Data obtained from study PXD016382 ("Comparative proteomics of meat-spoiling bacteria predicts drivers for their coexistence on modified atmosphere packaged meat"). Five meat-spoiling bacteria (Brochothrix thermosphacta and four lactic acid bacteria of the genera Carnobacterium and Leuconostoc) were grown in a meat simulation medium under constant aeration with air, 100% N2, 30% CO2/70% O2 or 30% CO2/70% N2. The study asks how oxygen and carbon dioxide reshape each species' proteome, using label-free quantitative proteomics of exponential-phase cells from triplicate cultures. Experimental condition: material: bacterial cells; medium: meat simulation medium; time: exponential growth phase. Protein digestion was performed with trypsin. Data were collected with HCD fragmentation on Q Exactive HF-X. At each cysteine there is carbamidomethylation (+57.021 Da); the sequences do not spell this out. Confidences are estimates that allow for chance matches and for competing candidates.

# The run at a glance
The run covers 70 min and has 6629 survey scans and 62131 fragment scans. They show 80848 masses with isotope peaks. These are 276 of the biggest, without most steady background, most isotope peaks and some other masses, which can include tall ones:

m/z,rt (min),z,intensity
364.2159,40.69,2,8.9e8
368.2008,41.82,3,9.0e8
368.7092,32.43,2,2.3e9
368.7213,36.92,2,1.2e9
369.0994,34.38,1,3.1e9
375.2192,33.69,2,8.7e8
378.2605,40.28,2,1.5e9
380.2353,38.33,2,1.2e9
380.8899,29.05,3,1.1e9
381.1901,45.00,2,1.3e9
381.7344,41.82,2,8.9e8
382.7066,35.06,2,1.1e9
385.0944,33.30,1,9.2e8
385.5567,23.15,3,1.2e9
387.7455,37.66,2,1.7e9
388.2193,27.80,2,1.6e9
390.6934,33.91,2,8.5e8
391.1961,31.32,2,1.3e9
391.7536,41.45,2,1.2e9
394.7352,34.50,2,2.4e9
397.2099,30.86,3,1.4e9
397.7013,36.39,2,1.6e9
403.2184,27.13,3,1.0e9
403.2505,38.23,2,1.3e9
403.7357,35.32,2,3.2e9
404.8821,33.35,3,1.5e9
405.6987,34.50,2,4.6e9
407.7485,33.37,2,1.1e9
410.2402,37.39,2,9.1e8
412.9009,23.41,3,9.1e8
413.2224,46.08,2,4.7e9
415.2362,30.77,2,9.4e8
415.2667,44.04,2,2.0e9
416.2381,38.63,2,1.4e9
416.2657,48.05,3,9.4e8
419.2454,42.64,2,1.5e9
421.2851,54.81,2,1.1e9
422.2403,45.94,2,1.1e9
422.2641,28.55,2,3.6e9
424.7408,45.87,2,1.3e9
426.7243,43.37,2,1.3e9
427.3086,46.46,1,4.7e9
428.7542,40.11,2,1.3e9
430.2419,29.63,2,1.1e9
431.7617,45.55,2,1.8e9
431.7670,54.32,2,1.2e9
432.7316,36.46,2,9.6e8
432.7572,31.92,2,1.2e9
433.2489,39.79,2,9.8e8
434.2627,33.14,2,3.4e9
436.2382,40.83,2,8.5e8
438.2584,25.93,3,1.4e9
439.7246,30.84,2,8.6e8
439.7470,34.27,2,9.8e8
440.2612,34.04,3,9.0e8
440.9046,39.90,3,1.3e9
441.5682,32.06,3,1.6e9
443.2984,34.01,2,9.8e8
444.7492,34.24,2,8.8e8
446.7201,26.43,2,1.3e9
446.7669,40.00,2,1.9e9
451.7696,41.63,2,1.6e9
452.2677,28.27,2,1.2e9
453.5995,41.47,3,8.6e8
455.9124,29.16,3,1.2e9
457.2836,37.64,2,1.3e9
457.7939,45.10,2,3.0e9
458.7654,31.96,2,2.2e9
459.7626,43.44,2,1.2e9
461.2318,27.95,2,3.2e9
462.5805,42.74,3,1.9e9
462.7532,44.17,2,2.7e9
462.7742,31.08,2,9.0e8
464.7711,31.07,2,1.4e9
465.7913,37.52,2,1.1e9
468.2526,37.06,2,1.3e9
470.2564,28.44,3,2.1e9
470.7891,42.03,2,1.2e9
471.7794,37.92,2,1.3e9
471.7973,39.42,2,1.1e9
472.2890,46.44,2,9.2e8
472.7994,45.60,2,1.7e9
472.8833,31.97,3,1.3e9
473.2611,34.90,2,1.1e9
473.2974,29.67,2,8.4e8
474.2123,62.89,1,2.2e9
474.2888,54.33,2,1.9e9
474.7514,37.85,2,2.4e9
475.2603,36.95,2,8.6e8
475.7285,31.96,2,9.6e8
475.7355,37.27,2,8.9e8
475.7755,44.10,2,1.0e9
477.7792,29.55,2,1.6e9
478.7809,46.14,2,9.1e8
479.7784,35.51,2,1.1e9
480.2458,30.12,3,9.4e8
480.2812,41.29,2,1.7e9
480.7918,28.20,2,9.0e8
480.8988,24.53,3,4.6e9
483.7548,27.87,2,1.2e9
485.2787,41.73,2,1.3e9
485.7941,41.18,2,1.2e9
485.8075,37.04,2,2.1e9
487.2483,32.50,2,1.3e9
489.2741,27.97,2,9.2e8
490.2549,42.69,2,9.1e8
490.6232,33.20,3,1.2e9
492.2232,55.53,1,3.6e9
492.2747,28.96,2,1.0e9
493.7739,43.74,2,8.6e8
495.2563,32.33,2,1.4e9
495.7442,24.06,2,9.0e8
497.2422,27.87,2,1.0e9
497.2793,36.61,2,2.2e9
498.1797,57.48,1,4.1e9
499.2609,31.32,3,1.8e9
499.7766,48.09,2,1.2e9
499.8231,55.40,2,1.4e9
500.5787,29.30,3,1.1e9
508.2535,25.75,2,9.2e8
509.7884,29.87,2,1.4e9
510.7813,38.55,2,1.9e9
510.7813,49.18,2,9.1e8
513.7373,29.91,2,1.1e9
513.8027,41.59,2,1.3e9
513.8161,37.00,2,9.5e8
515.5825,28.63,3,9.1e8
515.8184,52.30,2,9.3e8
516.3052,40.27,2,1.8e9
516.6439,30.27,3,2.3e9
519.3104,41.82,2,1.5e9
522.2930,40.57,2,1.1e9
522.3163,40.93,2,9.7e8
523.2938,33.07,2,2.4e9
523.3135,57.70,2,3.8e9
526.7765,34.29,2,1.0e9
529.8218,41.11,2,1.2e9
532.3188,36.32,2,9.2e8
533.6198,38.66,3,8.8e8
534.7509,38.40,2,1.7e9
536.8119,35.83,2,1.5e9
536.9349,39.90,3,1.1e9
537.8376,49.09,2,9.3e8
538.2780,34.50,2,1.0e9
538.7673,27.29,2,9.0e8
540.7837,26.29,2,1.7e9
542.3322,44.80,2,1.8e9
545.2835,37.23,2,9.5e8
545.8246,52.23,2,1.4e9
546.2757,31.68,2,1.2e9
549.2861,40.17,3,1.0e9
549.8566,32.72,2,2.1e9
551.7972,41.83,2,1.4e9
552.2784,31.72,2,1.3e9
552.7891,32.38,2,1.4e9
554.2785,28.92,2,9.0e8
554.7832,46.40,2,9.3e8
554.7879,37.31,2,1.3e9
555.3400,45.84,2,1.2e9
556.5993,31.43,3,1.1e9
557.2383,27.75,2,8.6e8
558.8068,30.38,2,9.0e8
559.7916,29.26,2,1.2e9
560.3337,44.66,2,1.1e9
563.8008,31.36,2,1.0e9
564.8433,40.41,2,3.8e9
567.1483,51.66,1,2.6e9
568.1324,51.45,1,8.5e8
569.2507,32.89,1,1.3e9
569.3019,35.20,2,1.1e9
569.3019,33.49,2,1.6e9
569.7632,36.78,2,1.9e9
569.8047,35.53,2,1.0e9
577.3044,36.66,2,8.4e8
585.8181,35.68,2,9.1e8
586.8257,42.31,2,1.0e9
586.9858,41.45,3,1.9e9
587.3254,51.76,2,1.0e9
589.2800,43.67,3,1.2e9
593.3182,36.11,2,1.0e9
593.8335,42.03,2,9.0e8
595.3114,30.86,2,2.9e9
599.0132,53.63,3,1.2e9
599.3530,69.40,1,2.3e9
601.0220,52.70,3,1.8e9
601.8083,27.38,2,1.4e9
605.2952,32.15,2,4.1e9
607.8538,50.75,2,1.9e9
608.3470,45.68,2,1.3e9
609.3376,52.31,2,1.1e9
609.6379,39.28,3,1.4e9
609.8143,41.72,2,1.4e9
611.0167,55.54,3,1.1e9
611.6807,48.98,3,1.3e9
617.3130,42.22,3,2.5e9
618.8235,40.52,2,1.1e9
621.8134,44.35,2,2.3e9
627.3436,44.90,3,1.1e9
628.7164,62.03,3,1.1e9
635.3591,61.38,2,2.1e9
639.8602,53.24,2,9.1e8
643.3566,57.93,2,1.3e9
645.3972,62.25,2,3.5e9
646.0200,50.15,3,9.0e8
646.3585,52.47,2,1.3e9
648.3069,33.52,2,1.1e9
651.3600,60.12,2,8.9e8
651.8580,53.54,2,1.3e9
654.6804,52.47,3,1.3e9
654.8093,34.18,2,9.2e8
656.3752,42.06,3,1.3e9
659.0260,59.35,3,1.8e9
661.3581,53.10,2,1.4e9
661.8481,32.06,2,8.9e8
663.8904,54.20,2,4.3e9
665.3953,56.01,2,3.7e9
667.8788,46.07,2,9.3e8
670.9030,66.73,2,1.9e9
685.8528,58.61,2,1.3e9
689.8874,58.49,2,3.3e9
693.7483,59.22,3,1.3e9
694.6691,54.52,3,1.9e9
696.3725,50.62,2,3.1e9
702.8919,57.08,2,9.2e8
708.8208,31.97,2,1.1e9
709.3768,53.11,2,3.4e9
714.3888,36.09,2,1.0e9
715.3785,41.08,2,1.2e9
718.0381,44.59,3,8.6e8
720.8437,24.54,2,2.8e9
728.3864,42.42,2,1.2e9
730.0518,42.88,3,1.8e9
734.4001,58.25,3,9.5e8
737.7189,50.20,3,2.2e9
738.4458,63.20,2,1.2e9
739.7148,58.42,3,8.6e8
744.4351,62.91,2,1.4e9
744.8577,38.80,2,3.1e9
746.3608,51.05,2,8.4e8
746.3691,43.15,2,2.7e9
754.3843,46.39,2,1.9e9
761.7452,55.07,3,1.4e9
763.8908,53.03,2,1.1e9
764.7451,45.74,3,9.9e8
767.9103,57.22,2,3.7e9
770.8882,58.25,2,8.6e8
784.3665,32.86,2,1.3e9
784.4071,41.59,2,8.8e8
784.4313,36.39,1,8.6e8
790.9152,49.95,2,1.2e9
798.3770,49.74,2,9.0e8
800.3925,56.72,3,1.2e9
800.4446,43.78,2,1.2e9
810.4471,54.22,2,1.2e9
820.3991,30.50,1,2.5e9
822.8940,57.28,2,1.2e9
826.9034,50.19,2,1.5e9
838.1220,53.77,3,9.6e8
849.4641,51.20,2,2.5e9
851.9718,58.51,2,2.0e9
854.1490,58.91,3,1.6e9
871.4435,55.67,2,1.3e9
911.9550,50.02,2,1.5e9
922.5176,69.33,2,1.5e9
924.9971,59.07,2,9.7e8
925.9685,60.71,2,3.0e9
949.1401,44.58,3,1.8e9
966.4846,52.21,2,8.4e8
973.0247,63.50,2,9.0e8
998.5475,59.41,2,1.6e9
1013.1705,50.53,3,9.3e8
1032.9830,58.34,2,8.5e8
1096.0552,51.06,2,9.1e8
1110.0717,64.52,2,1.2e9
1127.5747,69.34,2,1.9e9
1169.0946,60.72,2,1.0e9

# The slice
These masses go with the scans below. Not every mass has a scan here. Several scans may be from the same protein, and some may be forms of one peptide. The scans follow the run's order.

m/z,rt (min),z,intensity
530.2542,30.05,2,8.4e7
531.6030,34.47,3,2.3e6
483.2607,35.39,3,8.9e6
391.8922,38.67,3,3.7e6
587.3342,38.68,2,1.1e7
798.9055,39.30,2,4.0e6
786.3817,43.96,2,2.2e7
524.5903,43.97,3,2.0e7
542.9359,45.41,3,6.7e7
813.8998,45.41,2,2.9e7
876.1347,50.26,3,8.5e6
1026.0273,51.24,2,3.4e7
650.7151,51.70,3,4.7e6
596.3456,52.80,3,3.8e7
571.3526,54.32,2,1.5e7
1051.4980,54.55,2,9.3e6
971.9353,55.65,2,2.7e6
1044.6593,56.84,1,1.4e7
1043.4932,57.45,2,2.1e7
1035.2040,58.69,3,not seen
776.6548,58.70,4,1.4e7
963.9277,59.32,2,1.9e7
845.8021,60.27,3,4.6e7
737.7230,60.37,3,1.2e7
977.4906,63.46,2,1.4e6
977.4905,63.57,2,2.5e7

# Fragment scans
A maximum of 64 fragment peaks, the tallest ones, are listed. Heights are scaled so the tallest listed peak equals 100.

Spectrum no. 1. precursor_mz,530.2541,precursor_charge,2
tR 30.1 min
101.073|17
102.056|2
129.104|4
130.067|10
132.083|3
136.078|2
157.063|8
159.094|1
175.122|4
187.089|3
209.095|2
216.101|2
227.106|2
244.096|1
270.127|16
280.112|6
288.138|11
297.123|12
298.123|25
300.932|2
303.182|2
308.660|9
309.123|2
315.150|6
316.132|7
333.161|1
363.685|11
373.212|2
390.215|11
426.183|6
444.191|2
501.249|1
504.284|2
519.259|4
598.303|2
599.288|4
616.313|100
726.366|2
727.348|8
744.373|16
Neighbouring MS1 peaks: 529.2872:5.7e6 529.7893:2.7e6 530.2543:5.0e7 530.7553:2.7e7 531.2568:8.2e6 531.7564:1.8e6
Hits:
#1 EWQPESQR | 0.99
Source protein: Ribonucleoside-diphosphate reductase (nrdE, A0AAW9JVT6)
Matched peaks:
mz,ion
175.122,y1
303.182,y2
390.215,y3
519.259,y4
616.313,y5
308.660,y5^2
744.373,y6
316.132,b2
444.191,b3
501.249,y4-H2O
598.303,y5-H2O
599.288,y5-NH3
726.366,y6-H2O
727.348,y6-NH3
363.685,y6-H2O^2
298.123,b2-H2O
426.183,b3-H2O
102.056,a1
288.138,a2
209.095,internal-PE-H2O
216.101,internal-SQ
227.106,internal-PE
315.150,internal-WQ
101.073,immonium Q
159.094,immonium W

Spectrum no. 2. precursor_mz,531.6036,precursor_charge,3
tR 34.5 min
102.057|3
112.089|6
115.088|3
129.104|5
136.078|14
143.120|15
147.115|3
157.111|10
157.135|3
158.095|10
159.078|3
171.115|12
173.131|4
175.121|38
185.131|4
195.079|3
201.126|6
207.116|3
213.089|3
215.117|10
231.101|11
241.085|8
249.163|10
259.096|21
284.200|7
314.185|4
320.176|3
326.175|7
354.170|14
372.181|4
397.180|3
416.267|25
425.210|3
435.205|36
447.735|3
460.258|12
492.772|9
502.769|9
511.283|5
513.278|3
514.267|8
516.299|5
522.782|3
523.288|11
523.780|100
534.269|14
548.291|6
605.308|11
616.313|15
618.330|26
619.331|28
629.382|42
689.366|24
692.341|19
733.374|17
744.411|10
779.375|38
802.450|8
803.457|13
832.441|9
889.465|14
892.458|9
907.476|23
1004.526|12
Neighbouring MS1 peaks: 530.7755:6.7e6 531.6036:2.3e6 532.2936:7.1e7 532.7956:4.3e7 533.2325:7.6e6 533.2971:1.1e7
Hits: unknown

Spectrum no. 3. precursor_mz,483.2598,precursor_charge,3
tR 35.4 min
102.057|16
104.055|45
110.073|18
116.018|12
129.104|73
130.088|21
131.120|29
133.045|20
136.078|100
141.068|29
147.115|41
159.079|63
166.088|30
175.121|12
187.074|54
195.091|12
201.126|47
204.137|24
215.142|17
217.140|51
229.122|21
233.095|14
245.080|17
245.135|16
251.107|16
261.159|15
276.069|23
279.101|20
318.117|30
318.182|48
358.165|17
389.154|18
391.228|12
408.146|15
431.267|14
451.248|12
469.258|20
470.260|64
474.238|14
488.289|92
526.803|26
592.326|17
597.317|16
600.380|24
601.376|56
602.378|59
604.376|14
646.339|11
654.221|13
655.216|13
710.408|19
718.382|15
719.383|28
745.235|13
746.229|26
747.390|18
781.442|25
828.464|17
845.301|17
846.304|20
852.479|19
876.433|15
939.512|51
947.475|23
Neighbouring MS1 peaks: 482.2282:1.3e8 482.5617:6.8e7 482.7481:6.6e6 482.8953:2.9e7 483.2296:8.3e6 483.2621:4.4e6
Hits:
#1 YDELVNNPDIKK | 0.90
Source protein: Ribonucleoside-diphosphate reductase (nrdE, A0AAW9JVT6)
Matched peaks:
mz,ion
147.115,y1
600.380,y5
828.464,y7
279.101,b2
408.146,b3
129.104,y1-H2O
130.088,y1-NH3
251.107,a2
102.057,immonium E
136.078,immonium Y
Looks chimeric with: LCDLAETYHGAAK, 3+, precursor 483.57. Ions: b3 389.154, y6 646.339, y7 747.390, y8 876.433, y9 947.475

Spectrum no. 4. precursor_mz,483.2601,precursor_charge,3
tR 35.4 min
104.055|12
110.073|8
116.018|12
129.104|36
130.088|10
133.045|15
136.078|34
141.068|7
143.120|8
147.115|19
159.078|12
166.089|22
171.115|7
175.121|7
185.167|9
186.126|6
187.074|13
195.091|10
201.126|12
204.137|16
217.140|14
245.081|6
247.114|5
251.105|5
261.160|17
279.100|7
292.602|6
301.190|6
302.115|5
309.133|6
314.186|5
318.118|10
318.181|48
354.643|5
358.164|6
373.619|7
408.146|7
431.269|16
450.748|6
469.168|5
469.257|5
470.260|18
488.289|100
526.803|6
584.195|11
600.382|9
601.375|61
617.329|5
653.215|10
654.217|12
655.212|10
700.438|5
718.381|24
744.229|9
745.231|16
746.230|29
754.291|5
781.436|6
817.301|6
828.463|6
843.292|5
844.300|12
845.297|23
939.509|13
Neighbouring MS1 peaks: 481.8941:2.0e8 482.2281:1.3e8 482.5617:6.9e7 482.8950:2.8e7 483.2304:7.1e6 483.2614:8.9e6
The same precursor as scan 3 and at about the same time. The peaks in common include scan 3's b2, b3, y1, y5 and y7.
Hits:
#1 YDELVNNPDIKK | 0.90
Source protein: Ribonucleoside-diphosphate reductase (nrdE, A0AAW9JVT6)
Matched peaks:
mz,ion
147.115,y1
600.382,y5
828.463,y7
279.100,b2
408.146,b3
129.104,y1-H2O
130.088,y1-NH3
251.105,a2
136.078,immonium Y

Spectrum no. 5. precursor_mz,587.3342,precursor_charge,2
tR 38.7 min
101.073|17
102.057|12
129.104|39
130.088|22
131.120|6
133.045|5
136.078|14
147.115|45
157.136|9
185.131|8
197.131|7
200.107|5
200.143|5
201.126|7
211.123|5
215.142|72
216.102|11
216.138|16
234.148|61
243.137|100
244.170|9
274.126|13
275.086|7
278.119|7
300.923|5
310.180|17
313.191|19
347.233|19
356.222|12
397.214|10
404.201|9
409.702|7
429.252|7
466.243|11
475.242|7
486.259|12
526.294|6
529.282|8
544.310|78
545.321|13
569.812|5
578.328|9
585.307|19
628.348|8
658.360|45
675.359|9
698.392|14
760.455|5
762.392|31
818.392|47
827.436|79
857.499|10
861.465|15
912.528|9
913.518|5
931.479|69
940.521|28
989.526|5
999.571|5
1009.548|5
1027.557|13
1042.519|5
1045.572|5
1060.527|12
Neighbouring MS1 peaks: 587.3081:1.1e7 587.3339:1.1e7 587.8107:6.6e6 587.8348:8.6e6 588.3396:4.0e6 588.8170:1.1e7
Hits:
#1 ARDLEIEISK | 0.99
Source protein: Ribonucleoside-diphosphate reductase (nrdE, A0AAW9JVT6)
Matched peaks:
mz,ion
147.115,y1
234.148,y2
347.233,y3
585.307,b5
698.392,b6
827.436,b7
940.521,b8
1027.557,b9
129.104,y1-H2O
130.088,y1-NH3
216.138,y2-H2O
211.123,b2-NH3
1009.548,b9-H2O
912.528,a8
578.328,prec-H2O^2
102.057,immonium E
Looks chimeric with: LELCNPGGSVK, 2+, precursor 587.31. Ions: b2 243.137, b3 356.222, y7 658.360, y8 818.392, y9 931.479, y10 1060.527

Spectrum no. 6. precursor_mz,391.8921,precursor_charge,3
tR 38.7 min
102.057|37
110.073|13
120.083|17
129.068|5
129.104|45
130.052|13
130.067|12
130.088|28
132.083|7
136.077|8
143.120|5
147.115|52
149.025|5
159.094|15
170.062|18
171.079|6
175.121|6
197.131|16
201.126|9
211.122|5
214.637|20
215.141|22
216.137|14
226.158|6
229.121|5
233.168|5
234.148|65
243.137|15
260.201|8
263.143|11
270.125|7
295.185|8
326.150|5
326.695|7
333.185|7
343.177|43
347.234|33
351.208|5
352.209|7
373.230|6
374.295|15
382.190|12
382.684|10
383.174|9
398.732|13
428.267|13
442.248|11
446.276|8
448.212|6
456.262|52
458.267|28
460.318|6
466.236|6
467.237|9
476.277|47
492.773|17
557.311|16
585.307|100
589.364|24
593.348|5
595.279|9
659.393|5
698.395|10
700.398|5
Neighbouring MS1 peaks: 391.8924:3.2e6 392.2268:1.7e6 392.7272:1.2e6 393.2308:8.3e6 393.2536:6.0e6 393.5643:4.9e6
Same neutral mass as scan 5, in a different charge state and at about the same time. Shared peaks include that scan's b5, b6, y1, y2 and y3.
Hits:
#1 ARDLEIEISK | 0.99
Source protein: Ribonucleoside-diphosphate reductase (nrdE, A0AAW9JVT6)
Matched peaks:
mz,ion
147.115,y1
234.148,y2
347.234,y3
476.277,y4
589.364,y5
295.185,y5^2
343.177,b3
456.262,b4
585.307,b5
698.395,b6
129.104,y1-H2O
130.088,y1-NH3
216.137,y2-H2O
458.267,y4-H2O
700.398,y6-H2O
211.122,b2-NH3
326.150,b3-NH3
428.267,a4
557.311,a5
201.126,internal-IS
215.141,internal-LE-CO
229.121,internal-DL
243.137,internal-LE
102.057,immonium E

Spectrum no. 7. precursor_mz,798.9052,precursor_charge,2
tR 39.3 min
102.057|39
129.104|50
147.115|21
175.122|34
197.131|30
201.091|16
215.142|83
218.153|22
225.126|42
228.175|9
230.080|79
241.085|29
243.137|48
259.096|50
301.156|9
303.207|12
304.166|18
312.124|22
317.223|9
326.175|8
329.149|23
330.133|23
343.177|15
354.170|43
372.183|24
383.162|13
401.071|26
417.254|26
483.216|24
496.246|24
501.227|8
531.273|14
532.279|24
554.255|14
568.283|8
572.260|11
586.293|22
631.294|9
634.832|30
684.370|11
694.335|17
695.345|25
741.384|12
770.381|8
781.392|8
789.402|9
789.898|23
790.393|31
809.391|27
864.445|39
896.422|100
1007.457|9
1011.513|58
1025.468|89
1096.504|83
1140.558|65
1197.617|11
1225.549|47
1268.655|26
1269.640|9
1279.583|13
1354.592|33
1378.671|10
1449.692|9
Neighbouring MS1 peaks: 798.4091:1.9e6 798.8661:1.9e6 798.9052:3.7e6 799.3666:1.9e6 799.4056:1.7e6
Hits:
#1 DNVKEFGLYNQNR | 0.99
Source protein: Ribonucleoside-diphosphate reductase (nrdE, A0AAW9JVT6)
Matched peaks:
mz,ion
175.122,y1
531.273,y4
694.335,y5
864.445,y7
1011.513,y8
1140.558,y9
1268.655,y10
634.832,y10^2
684.370,y11^2
741.384,y12^2
230.080,b2
329.149,b3
586.293,b5
312.124,b3-NH3
568.283,b5-H2O
301.156,a3
789.898,prec-H2O^2
790.393,prec-NH3^2
102.057,immonium E

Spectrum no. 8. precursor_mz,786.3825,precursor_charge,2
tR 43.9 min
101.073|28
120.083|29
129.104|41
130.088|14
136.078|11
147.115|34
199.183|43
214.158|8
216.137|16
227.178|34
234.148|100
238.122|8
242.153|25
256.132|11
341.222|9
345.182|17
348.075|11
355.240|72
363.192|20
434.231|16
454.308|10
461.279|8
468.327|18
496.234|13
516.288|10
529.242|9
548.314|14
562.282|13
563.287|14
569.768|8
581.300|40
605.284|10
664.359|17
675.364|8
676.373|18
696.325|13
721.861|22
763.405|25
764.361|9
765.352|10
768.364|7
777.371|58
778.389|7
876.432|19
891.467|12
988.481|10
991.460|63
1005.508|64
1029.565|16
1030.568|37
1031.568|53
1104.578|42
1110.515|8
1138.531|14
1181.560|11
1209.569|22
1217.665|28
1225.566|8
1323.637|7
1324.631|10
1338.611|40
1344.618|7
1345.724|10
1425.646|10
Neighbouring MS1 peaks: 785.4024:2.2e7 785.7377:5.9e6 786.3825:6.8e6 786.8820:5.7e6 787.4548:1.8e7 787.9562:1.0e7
Hits:
#1 ERNETFVDFAESK | 0.99
Source protein: Ribonucleoside-diphosphate reductase (nrdE, A0AAW9JVT6)
Matched peaks:
mz,ion
147.115,y1
234.148,y2
363.192,y3
434.231,y4
581.300,y5
696.325,y6
721.861,y12^2
529.242,b4
876.432,b7
991.460,b8
496.234,b8^2
1138.531,b9
569.768,b9^2
1209.569,b10
605.284,b10^2
1338.611,b11
1425.646,b12
129.104,y1-H2O
130.088,y1-NH3
216.137,y2-H2O
345.182,y3-H2O
563.287,y5-H2O
777.371,prec-H2O^2
120.083,immonium F
Looks chimeric with: ILQLVNQSQSNLSK, 2+, precursor 786.45. Ions: b2 227.178, b3 355.240, y4 461.279, b4 468.327, y5 548.314, y6 676.373, y7 763.405, y8 891.467, y9 1005.508, y10 1104.578, y11 1217.665, y12 1345.724

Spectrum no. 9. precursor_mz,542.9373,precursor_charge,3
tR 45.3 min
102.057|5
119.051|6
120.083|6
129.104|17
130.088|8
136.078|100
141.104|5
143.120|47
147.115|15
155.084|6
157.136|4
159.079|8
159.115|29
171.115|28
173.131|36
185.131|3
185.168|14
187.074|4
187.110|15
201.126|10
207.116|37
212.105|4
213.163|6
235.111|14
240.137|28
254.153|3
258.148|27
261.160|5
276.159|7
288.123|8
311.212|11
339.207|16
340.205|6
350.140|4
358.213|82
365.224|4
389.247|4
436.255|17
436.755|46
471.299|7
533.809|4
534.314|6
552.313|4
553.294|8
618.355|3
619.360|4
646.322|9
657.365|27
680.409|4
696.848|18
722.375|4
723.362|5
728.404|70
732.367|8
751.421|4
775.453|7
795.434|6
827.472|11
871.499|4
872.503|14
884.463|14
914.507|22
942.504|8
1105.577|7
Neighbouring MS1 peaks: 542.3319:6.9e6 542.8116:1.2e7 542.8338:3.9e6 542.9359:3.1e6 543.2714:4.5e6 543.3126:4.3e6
Hits:
#1 YATGEYFDKYIEK | 0.99
Source protein: Ribonucleoside-diphosphate reductase (nrdE, A0AAW9JVT6)
Matched peaks:
mz,ion
147.115,y1
276.159,y2
389.247,y3
552.313,y4
680.409,y5
795.434,y6
942.504,y7
1105.577,y8
553.294,y8^2
646.322,y10^2
696.848,y11^2
732.367,y12^2
235.111,b2
129.104,y1-H2O
130.088,y1-NH3
258.148,y2-H2O
723.362,y12-H2O^2
207.116,a2
288.123,internal-TGE
350.140,internal-GEY
102.057,immonium E
120.083,immonium F
136.078,immonium Y
Looks chimeric with: GLSVADALPGGK, 2+, precursor 542.81. Ions: b2 171.115, y3 261.160, y4 358.213, y5 471.299, y7 657.365, y8 728.404, y9 827.472, y10 914.507

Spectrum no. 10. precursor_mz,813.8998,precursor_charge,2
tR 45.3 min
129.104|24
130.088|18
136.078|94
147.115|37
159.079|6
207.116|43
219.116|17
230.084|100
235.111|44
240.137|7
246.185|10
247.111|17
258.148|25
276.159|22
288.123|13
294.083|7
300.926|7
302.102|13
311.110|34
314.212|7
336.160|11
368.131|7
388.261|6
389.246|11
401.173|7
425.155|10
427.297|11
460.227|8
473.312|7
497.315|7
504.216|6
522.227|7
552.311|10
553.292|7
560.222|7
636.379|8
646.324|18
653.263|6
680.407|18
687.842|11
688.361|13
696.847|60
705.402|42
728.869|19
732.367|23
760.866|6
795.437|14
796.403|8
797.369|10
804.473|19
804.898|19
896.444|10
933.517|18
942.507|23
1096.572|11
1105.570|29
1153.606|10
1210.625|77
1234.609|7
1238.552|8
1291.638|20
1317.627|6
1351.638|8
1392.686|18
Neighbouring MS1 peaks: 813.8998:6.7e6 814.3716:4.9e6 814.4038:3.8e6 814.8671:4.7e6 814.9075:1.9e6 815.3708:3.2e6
The same neutral mass as scan 9, in a different charge state and at about the same time. The peaks in common include scan 9's y5, y6, y7, y8, y8^2, y10^2, y11^2 and y12^2.
Hits:
#1 YATGEYFDKYIEK | 0.99
Source protein: Ribonucleoside-diphosphate reductase (nrdE, A0AAW9JVT6)
Matched peaks:
mz,ion
147.115,y1
276.159,y2
389.246,y3
552.311,y4
680.407,y5
795.437,y6
942.507,y7
1105.570,y8
553.292,y8^2
1234.609,y9
1291.638,y10
646.324,y10^2
1392.686,y11
696.847,y11^2
732.367,y12^2
235.111,b2
336.160,b3
522.227,b5
1238.552,b10
1351.638,b11
129.104,y1-H2O
130.088,y1-NH3
258.148,y2-H2O
687.842,y11-H2O^2
504.216,b5-H2O
207.116,a2
804.898,prec-H2O^2
159.079,internal-TG
288.123,internal-TGE
136.078,immonium Y

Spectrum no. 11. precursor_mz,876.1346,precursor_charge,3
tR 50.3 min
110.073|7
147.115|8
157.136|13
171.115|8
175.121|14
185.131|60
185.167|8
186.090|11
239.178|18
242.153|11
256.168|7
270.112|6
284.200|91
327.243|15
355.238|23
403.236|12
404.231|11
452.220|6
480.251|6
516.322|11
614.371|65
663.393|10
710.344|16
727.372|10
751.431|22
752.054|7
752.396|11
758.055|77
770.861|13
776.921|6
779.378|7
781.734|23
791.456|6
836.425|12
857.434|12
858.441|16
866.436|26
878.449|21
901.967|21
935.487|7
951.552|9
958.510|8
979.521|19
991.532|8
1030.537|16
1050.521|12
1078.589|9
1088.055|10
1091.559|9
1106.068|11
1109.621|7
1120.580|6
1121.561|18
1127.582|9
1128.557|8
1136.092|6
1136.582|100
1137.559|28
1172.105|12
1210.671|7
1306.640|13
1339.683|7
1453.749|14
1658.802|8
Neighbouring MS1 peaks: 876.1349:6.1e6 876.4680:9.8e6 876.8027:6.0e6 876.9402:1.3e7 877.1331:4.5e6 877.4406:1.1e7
Hits:
#1 LAVAPN[+0.9840]GSISYVNETSASLHPITQR | 0.99
Source protein: Ribonucleoside-diphosphate reductase (nrdE, A0AAW9JVT6)
Matched peaks:
mz,ion
175.121,y1
404.231,y3
614.371,y5
751.431,y6
951.552,y8
1109.621,y10
1210.671,y11
1453.749,y13
776.921,y14^2
901.967,y16^2
958.510,y17^2
1030.537,y19^2
1088.055,y20^2
1136.582,y21^2
1172.105,y22^2
781.734,y22^3
185.131,b2
284.200,b3
355.238,b4
1127.582,y21-H2O^2
1658.802,b17-NH3
157.136,a2
327.243,a4
171.115,internal-AV
242.153,internal-AVA
270.112,internal-PN[+0.9840]G
110.073,immonium H

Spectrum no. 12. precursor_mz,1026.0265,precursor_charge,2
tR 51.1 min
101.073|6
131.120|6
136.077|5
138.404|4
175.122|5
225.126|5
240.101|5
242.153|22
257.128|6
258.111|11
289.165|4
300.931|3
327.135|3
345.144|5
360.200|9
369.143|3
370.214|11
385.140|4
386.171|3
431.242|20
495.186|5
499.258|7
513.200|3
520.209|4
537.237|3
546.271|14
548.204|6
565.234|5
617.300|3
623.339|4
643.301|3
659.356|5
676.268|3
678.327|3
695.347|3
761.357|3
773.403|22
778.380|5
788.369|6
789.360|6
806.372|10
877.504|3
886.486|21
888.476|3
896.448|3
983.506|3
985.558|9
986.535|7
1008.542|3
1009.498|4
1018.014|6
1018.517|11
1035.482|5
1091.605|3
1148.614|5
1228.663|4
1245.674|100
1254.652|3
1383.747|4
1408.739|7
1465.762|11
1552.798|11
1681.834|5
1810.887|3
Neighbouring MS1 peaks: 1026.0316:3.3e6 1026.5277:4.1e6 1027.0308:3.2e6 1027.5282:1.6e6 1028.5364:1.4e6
Hits:
#1 LQQESGYPYVINIDAANR | 0.99
Source protein: Ribonucleoside-diphosphate reductase (nrdE, A0AAW9JVT6)
Matched peaks:
mz,ion
175.122,y1
289.165,y2
360.200,y3
431.242,y4
546.271,y5
659.356,y6
773.403,y7
886.486,y8
985.558,y9
1148.614,y10
1245.674,y11
623.339,y11^2
1408.739,y12
1465.762,y13
1552.798,y14
1681.834,y15
242.153,b2
370.214,b3
499.258,b4
806.372,b7
896.448,y16-H2O^2
225.126,b2-NH3
788.369,b7-H2O
778.380,a7
240.101,internal-QE-H2O
257.128,internal-QQ
258.111,internal-QE
327.135,internal-QES-H2O
345.144,internal-QES
386.171,internal-QQE
101.073,immonium Q
136.077,immonium Y

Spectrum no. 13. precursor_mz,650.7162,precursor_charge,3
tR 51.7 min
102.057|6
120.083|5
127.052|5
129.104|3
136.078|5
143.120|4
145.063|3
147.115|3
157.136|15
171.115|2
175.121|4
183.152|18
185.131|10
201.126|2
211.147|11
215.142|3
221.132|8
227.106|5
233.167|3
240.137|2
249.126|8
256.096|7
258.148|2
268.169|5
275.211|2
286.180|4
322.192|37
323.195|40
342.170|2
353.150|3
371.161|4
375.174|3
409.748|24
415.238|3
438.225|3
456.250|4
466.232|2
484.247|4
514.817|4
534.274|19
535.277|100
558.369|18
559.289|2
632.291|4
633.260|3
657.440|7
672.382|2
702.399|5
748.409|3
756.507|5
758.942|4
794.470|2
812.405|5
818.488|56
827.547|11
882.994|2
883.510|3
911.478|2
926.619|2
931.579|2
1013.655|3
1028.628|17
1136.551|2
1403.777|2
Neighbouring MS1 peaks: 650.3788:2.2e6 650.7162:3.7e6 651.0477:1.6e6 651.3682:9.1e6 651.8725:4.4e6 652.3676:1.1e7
Hits:
#1 ALTFITDSSSVAVVPSVKK picked at isotope +1 | 0.99
Source protein: Ribonucleoside-diphosphate reductase (nrdE, A0AAW9JVT6)
Matched peaks:
mz,ion
147.115,y1
275.211,y2
558.369,y5
657.440,y6
756.507,y7
827.547,y8
926.619,y9
1013.655,y10
702.399,y14^2
758.942,y15^2
882.994,y17^2
185.131,b2
286.180,b3
129.104,y1-H2O
268.169,b3-H2O
415.238,b4-H2O
157.136,a2
120.083,immonium F

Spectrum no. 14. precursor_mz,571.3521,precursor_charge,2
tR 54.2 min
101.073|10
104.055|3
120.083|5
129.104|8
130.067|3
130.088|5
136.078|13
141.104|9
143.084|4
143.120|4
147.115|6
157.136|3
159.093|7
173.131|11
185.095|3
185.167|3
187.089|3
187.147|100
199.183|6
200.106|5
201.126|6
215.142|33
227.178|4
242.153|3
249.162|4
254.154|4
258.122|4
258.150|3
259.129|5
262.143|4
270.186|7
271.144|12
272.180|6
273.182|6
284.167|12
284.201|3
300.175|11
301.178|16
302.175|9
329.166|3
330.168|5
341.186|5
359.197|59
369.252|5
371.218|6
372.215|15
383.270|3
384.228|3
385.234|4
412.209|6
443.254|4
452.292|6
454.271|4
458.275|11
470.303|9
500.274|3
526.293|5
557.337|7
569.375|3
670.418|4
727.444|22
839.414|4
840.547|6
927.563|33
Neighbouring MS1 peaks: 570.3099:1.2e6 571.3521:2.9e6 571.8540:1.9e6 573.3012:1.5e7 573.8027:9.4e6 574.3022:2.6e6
Hits:
#1 TLSLGLVVPDK | 0.99
Source protein: Ribonucleoside-diphosphate reductase (nrdE, A0AAW9JVT6)
Matched peaks:
mz,ion
147.115,y1
262.143,y2
359.197,y3
557.337,y5
670.418,y6
727.444,y7
927.563,y9
215.142,b2
302.175,b3
129.104,y1-H2O
130.088,y1-NH3
341.186,y3-H2O
284.167,b3-H2O
454.271,b5-H2O
187.147,a2
173.131,internal-LS-CO
201.126,internal-LS
258.150,internal-SLG
270.186,internal-GLV
284.201,internal-LGL
369.252,internal-GLVV
383.270,internal-LGLV

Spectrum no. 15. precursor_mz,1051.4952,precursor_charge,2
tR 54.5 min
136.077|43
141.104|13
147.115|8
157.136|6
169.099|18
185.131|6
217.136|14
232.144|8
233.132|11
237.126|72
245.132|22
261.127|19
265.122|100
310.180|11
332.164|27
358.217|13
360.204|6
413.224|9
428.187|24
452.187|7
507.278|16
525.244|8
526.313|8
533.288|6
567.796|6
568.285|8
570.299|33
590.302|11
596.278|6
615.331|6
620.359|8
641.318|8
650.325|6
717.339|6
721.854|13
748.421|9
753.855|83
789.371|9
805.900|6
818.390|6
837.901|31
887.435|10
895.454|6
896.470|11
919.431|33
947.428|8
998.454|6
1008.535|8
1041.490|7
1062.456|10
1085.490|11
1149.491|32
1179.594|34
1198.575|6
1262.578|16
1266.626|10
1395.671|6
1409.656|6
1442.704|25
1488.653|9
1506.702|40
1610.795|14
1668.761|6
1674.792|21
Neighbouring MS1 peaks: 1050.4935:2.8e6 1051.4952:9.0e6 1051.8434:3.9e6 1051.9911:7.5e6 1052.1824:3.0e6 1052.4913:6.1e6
Hits:
#1 TYYPAPFLSDETM[+15.9949]PYYK | 0.99
Source protein: Ribonucleoside-diphosphate reductase (nrdE, A0AAW9JVT6)
Matched peaks:
mz,ion
147.115,y1
310.180,y2
570.299,y4
717.339,y5
818.390,y6
947.428,y7
1062.456,y8
1149.491,y9
1262.578,y10
1409.656,y11
1506.702,y12
753.855,y12^2
789.371,y13^2
1674.792,y14
837.901,y14^2
919.431,y15^2
265.122,b2
428.187,b3
525.244,b4
596.278,b5
998.454,y8-CH4SO
1085.490,y9-CH4SO
1198.575,y10-CH4SO
1442.704,y12-CH4SO
721.854,y12-CH4SO^2
1610.795,y14-CH4SO
805.900,y14-CH4SO^2
887.435,y15-CH4SO^2
237.126,a2
568.285,a5
141.104,internal-PA-CO
169.099,internal-PA
217.136,internal-PF-CO
233.132,internal-YP-CO
245.132,internal-PF
261.127,internal-YP
332.164,internal-YPA
358.217,internal-PFL
413.224,internal-PAPF
526.313,internal-PAPFL
136.077,immonium Y

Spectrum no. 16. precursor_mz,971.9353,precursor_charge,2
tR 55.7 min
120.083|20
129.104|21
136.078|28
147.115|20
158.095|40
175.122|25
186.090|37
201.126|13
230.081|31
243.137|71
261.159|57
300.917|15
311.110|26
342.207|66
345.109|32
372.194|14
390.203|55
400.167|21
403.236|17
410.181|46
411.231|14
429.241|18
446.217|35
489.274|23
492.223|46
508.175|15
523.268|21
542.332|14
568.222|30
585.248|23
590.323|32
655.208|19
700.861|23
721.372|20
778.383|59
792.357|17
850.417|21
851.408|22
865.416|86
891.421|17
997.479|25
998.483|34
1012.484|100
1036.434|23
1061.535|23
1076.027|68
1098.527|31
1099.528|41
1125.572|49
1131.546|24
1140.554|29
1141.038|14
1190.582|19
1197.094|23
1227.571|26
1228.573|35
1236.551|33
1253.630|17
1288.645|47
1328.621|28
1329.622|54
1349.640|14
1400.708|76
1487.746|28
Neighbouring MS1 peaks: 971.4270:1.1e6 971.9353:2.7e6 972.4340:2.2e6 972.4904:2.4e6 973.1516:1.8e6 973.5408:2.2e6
Hits:
#1 NDDYM[+15.9949]YLFSPYDVER | 0.90
Source protein: Ribonucleoside-diphosphate reductase (nrdE, A0AAW9JVT6)
Matched peaks:
mz,ion
175.122,y1
403.236,y3
778.383,y6
865.416,y7
1012.484,y8
1125.572,y9
1288.645,y10
230.081,b2
345.109,b3
508.175,b4
655.208,b5
158.095,y1-NH3
120.083,immonium F
136.078,immonium Y
Looks chimeric with: LEVLSPIEGITQEEQEK, 2+, precursor 971.52. Ions: y1 147.115, b2 243.137, b3 342.207, y7 891.421, y12 1400.708, y13 1487.746

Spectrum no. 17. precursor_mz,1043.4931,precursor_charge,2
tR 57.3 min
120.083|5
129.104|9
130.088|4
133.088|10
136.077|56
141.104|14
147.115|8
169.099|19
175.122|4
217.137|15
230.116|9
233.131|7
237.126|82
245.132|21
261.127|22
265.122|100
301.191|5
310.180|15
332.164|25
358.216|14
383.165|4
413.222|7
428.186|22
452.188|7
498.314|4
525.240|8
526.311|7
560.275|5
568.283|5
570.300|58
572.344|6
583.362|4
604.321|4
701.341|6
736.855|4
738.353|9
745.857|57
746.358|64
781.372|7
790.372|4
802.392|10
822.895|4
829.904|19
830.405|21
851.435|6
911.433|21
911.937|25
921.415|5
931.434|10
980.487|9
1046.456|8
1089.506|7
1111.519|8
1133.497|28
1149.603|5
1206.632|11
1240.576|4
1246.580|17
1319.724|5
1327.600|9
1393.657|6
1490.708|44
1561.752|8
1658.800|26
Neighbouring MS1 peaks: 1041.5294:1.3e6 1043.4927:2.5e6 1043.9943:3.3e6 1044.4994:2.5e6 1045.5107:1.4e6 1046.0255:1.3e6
Compared with scan 15, this peptide measures about 16.00 Da lighter. Shared peaks include that scan's b2, b3, b4, y1, y2 and y4. Shifted by that mass: that scan's y5 to 701.341, y6 to 802.392, y7 to 931.434, y8 to 1046.456, y9 to 1133.497.
Hits:
#1 TYYPAPFLSDETMPYYK | 0.99
Source protein: Ribonucleoside-diphosphate reductase (nrdE, A0AAW9JVT6)
Matched peaks:
mz,ion
147.115,y1
310.180,y2
570.300,y4
701.341,y5
802.392,y6
931.434,y7
1046.456,y8
1133.497,y9
1246.580,y10
1393.657,y11
1490.708,y12
745.857,y12^2
1561.752,y13
781.372,y13^2
1658.800,y14
829.904,y14^2
911.433,y15^2
265.122,b2
428.186,b3
525.240,b4
129.104,y1-H2O
130.088,y1-NH3
736.855,y12-H2O^2
237.126,a2
141.104,internal-PA-CO
169.099,internal-PA
217.137,internal-PF-CO
233.131,internal-YP-CO
245.132,internal-PF
261.127,internal-YP
332.164,internal-YPA
358.216,internal-PFL
413.222,internal-PAPF
526.311,internal-PAPFL
560.275,internal-PFLSD
120.083,immonium F
136.077,immonium Y
746.358,y12^2 M+1
830.405,y14^2 M+1
911.937,y15^2 M+1

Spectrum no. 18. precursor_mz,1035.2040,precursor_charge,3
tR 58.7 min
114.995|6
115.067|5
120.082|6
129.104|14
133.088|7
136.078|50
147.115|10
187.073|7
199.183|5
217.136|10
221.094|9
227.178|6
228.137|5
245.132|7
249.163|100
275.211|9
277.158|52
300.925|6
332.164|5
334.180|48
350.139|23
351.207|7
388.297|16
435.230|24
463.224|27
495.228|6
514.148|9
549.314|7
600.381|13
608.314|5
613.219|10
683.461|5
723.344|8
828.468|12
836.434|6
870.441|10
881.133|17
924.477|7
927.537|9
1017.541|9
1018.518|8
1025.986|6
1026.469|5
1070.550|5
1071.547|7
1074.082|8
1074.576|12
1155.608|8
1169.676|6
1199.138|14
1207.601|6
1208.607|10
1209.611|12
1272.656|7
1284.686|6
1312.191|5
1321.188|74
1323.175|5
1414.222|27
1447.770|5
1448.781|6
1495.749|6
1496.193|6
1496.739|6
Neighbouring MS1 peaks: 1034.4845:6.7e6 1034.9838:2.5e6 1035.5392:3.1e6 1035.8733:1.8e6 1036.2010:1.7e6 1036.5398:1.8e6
Relative to scan 4, the neutral mass is about 1655.83 Da heavier. Recurring here: that scan's y1, y5 and y7.
Hits:
#1 IYGEPFSYIDITEKYDELVNNPDIKK | 0.99
Source protein: Ribonucleoside-diphosphate reductase (nrdE, A0AAW9JVT6)
Matched peaks:
mz,ion
147.115,y1
275.211,y2
388.297,y3
600.381,y5
828.468,y7
927.537,y8
1169.676,y10
1284.686,y11
1447.770,y12
1017.541,y17^2
1074.082,y18^2
1155.608,y19^2
1199.138,y20^2
1272.656,y21^2
1321.188,y22^2
1414.222,y24^2
1495.749,y25^2
277.158,b2
334.180,b3
463.224,b4
129.104,y1-H2O
1312.191,y22-H2O^2
249.163,a2
435.230,a4
187.073,internal-GE
217.136,internal-PF-CO
221.094,internal-YG
245.132,internal-PF
332.164,internal-PFS
350.139,internal-YGE
495.228,internal-PFSY
608.314,internal-PFSYI
723.344,internal-PFSYID
120.082,immonium F
136.078,immonium Y
1074.576,y18^2 M+1
1448.781,y12 M+1

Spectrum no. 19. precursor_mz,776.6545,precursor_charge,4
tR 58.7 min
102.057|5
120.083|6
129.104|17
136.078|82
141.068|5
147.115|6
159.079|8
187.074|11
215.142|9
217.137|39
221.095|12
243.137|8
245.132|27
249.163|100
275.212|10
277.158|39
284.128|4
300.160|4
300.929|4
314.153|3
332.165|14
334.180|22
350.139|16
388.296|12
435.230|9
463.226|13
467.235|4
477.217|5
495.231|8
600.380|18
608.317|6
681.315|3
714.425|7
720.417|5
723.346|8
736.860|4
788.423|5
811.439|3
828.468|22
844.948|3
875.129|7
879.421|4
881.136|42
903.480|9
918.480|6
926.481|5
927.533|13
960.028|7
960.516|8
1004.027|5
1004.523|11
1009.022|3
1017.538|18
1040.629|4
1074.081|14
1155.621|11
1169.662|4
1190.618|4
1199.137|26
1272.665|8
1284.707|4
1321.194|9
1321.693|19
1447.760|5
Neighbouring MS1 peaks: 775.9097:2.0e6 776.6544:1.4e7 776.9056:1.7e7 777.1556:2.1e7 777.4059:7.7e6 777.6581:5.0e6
Same neutral mass as scan 18, at another charge and at about the same time. Shared peaks include that scan's y11, y12, y17^2, y18^2, y19^2, y20^2, y21^2 and y22^2.
Hits:
#1 IYGEPFSYIDITEKYDELVNNPDIKK | 0.99
Source protein: Ribonucleoside-diphosphate reductase (nrdE, A0AAW9JVT6)
Matched peaks:
mz,ion
147.115,y1
275.212,y2
388.296,y3
600.380,y5
714.425,y6
828.468,y7
927.533,y8
1040.629,y9
1169.662,y10
1284.707,y11
1447.760,y12
903.480,y15^2
960.028,y16^2
1017.538,y17^2
1074.081,y18^2
1155.621,y19^2
1199.137,y20^2
1272.665,y21^2
1321.194,y22^2
881.136,y22^3
277.158,b2
334.180,b3
463.226,b4
129.104,y1-H2O
811.439,y7-NH3
1009.022,y17-NH3^2
1190.618,y20-NH3^2
249.163,a2
435.230,a4
159.079,internal-GE-CO
187.074,internal-GE
215.142,internal-IT
217.137,internal-PF-CO
221.095,internal-YG
243.137,internal-EL
245.132,internal-PF
284.128,internal-GEP
314.153,internal-PFS-H2O
332.165,internal-PFS
350.139,internal-YGE
495.231,internal-PFSY
608.317,internal-PFSYI
723.346,internal-PFSYID
102.057,immonium E
120.083,immonium F
136.078,immonium Y
1321.693,y22^2 M+1

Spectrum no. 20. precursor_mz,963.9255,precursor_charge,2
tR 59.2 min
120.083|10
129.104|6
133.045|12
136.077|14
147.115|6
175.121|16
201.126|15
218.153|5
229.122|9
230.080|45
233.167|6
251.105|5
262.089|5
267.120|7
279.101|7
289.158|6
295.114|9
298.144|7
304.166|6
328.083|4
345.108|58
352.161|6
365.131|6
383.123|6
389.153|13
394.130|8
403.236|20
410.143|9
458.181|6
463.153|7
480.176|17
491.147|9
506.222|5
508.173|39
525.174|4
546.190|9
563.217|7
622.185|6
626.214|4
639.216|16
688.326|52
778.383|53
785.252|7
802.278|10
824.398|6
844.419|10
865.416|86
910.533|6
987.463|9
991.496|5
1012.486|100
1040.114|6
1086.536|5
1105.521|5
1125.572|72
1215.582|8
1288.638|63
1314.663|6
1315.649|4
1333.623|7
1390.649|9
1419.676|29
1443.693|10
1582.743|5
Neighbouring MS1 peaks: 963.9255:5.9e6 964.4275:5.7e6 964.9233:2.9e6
Against scan 16, the neutral mass is about 16.02 Da lighter. Shared peaks include scan 16's b4, y1, y3, y6, y7, y8, y9 and y10.
Hits:
#1 NDDYMYLFSPYDVER | 0.99
Source protein: Ribonucleoside-diphosphate reductase (nrdE, A0AAW9JVT6)
Matched peaks:
mz,ion
175.121,y1
304.166,y2
403.236,y3
778.383,y6
865.416,y7
1012.486,y8
1125.572,y9
1288.638,y10
1419.676,y11
1582.743,y12
230.080,b2
345.108,b3
508.173,b4
639.216,b5
802.278,b6
328.083,b3-NH3
491.147,b4-NH3
622.185,b5-NH3
785.252,b6-NH3
480.176,a4
251.105,internal-DY-CO
267.120,internal-YM-CO
279.101,internal-DY
295.114,internal-YM
394.130,internal-DDY
410.143,internal-DYM
458.181,internal-YMY
525.174,internal-DDYM
120.083,immonium F
136.077,immonium Y
Looks chimeric with: DICFGPMNFGVPEEDAK, 2+, precursor 963.44. Ions: y1 147.115, y2 218.153, b2 229.122, b3 389.153, y6 688.326, y8 844.419, y12 1333.623, y13 1390.649

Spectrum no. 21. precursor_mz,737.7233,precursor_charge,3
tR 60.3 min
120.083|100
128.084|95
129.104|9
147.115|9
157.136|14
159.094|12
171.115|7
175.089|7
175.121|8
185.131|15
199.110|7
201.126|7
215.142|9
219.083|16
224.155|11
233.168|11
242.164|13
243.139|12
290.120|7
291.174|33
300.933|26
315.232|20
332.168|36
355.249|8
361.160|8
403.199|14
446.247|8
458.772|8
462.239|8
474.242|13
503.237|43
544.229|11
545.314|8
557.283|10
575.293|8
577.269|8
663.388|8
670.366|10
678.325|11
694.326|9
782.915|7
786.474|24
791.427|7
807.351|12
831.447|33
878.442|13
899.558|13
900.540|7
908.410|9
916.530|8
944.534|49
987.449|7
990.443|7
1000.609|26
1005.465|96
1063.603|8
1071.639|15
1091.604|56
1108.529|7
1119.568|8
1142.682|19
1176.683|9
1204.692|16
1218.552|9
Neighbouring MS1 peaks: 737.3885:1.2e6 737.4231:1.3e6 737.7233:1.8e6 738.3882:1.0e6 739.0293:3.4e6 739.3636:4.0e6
Hits:
#1 VRELFEGIFIPTTEDWEK picked at isotope +2 | 0.99
Source protein: Ribonucleoside-diphosphate reductase (nrdE, A0AAW9JVT6)
Matched peaks:
mz,ion
147.115,y1
462.239,y3
577.269,y4
908.410,y7
1005.465,y8
503.237,y8^2
831.447,b7
944.534,b8
1091.604,b9
1204.692,b10
129.104,y1-H2O
987.449,y8-H2O
1063.603,a9
544.229,internal-PTTED
120.083,immonium F
159.094,immonium W

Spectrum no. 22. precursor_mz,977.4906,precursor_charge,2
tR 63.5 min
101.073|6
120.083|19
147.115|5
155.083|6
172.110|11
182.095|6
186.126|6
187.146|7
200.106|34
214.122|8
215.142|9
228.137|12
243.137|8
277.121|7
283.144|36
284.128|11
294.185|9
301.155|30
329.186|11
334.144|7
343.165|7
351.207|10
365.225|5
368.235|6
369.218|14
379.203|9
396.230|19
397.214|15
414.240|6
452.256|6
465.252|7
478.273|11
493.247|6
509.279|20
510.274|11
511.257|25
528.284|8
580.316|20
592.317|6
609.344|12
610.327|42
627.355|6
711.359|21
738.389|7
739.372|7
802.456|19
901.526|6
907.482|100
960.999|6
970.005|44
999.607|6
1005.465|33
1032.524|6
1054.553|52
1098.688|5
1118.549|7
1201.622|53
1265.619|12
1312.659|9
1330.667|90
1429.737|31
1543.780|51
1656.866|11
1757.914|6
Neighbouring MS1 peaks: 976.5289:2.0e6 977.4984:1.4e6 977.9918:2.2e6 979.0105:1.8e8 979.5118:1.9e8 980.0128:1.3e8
Hits:
#1 ELFEGIFIPTTEDWEK | 0.90
Source protein: Ribonucleoside-diphosphate reductase (nrdE, A0AAW9JVT6)
Matched peaks:
mz,ion
147.115,y1
1005.465,y8
1118.549,y9
1265.619,y10
243.137,b2
215.142,a2
120.083,immonium F

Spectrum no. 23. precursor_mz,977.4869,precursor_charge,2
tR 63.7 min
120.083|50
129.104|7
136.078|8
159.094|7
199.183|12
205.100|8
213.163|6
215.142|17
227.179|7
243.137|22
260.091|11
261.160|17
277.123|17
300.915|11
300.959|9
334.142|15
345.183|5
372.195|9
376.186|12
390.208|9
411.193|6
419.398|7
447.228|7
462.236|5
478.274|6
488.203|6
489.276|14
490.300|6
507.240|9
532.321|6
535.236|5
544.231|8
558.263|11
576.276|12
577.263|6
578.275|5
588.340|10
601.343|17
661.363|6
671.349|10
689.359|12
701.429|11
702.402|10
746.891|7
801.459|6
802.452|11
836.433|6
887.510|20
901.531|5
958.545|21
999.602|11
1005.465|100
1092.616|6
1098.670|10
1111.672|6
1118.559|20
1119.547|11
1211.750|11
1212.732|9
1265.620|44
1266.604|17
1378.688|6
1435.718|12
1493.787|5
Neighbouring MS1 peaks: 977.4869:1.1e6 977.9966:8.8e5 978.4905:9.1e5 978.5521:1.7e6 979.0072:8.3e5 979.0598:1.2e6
Same precursor as scan 22 and at about the same time. The peaks in common include scan 22's b2, y8, y9 and y10.
Hits:
#1 ELFEGIFIPTTEDWEK | 0.90
Source protein: Ribonucleoside-diphosphate reductase (nrdE, A0AAW9JVT6)
Matched peaks:
mz,ion
462.236,y3
577.263,y4
1005.465,y8
1118.559,y9
1265.620,y10
1378.688,y11
1435.718,y12
243.137,b2
390.208,b3
576.276,b5
689.359,b6
836.433,b7
129.104,y1-H2O
372.195,b3-H2O
558.263,b5-H2O
671.349,b6-H2O
215.142,a2
661.363,a6
261.160,internal-LF
277.123,internal-FE
334.142,internal-FEG
447.228,internal-LFEG
544.231,internal-PTTED
120.083,immonium F
159.094,immonium W

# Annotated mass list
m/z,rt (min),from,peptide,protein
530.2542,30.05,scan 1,EWQPESQR,nrdE
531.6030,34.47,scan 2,unknown,-
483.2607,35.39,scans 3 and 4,YDELVNNPDIKK,nrdE
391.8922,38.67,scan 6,ARDLEIEISK,nrdE
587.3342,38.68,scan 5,ARDLEIEISK,nrdE
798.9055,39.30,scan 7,DNVKEFGLYNQNR,nrdE
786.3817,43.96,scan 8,ERNETFVDFAESK,nrdE
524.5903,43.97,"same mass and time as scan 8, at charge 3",ERNETFVDFAESK,nrdE
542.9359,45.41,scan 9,YATGEYFDKYIEK,nrdE
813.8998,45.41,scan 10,YATGEYFDKYIEK,nrdE
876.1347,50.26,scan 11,LAVAPN[+0.9840]GSISYVNETSASLHPITQR,nrdE
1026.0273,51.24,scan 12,LQQESGYPYVINIDAANR,nrdE
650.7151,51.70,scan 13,ALTFITDSSSVAVVPSVKK picked at isotope +1,nrdE
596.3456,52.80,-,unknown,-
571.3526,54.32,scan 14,TLSLGLVVPDK,nrdE
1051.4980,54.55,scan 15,TYYPAPFLSDETM[+15.9949]PYYK,nrdE
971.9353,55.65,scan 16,NDDYM[+15.9949]YLFSPYDVER,nrdE
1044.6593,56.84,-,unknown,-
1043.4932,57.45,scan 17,TYYPAPFLSDETMPYYK,nrdE
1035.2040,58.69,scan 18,IYGEPFSYIDITEKYDELVNNPDIKK,nrdE
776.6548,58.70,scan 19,IYGEPFSYIDITEKYDELVNNPDIKK,nrdE
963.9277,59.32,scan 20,NDDYMYLFSPYDVER,nrdE
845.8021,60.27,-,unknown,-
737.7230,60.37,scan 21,VRELFEGIFIPTTEDWEK picked at isotope +2,nrdE
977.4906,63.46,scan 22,ELFEGIFIPTTEDWEK,nrdE
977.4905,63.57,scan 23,ELFEGIFIPTTEDWEK,nrdE

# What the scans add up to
- Scans 1, 3, 4, 5, 6, 7, 8, 9, 10, 11, 12, 13, 14, 15, 16, 17, 18, 19, 20, 21, 22 and 23: 15 peptides of Ribonucleoside-diphosphate reductase (nrdE, A0AAW9JVT6). These scans cover residues 283-293, 300-340, 345-372, 439-457, 513-564, 567-604 and 616-632 of its 724 residues.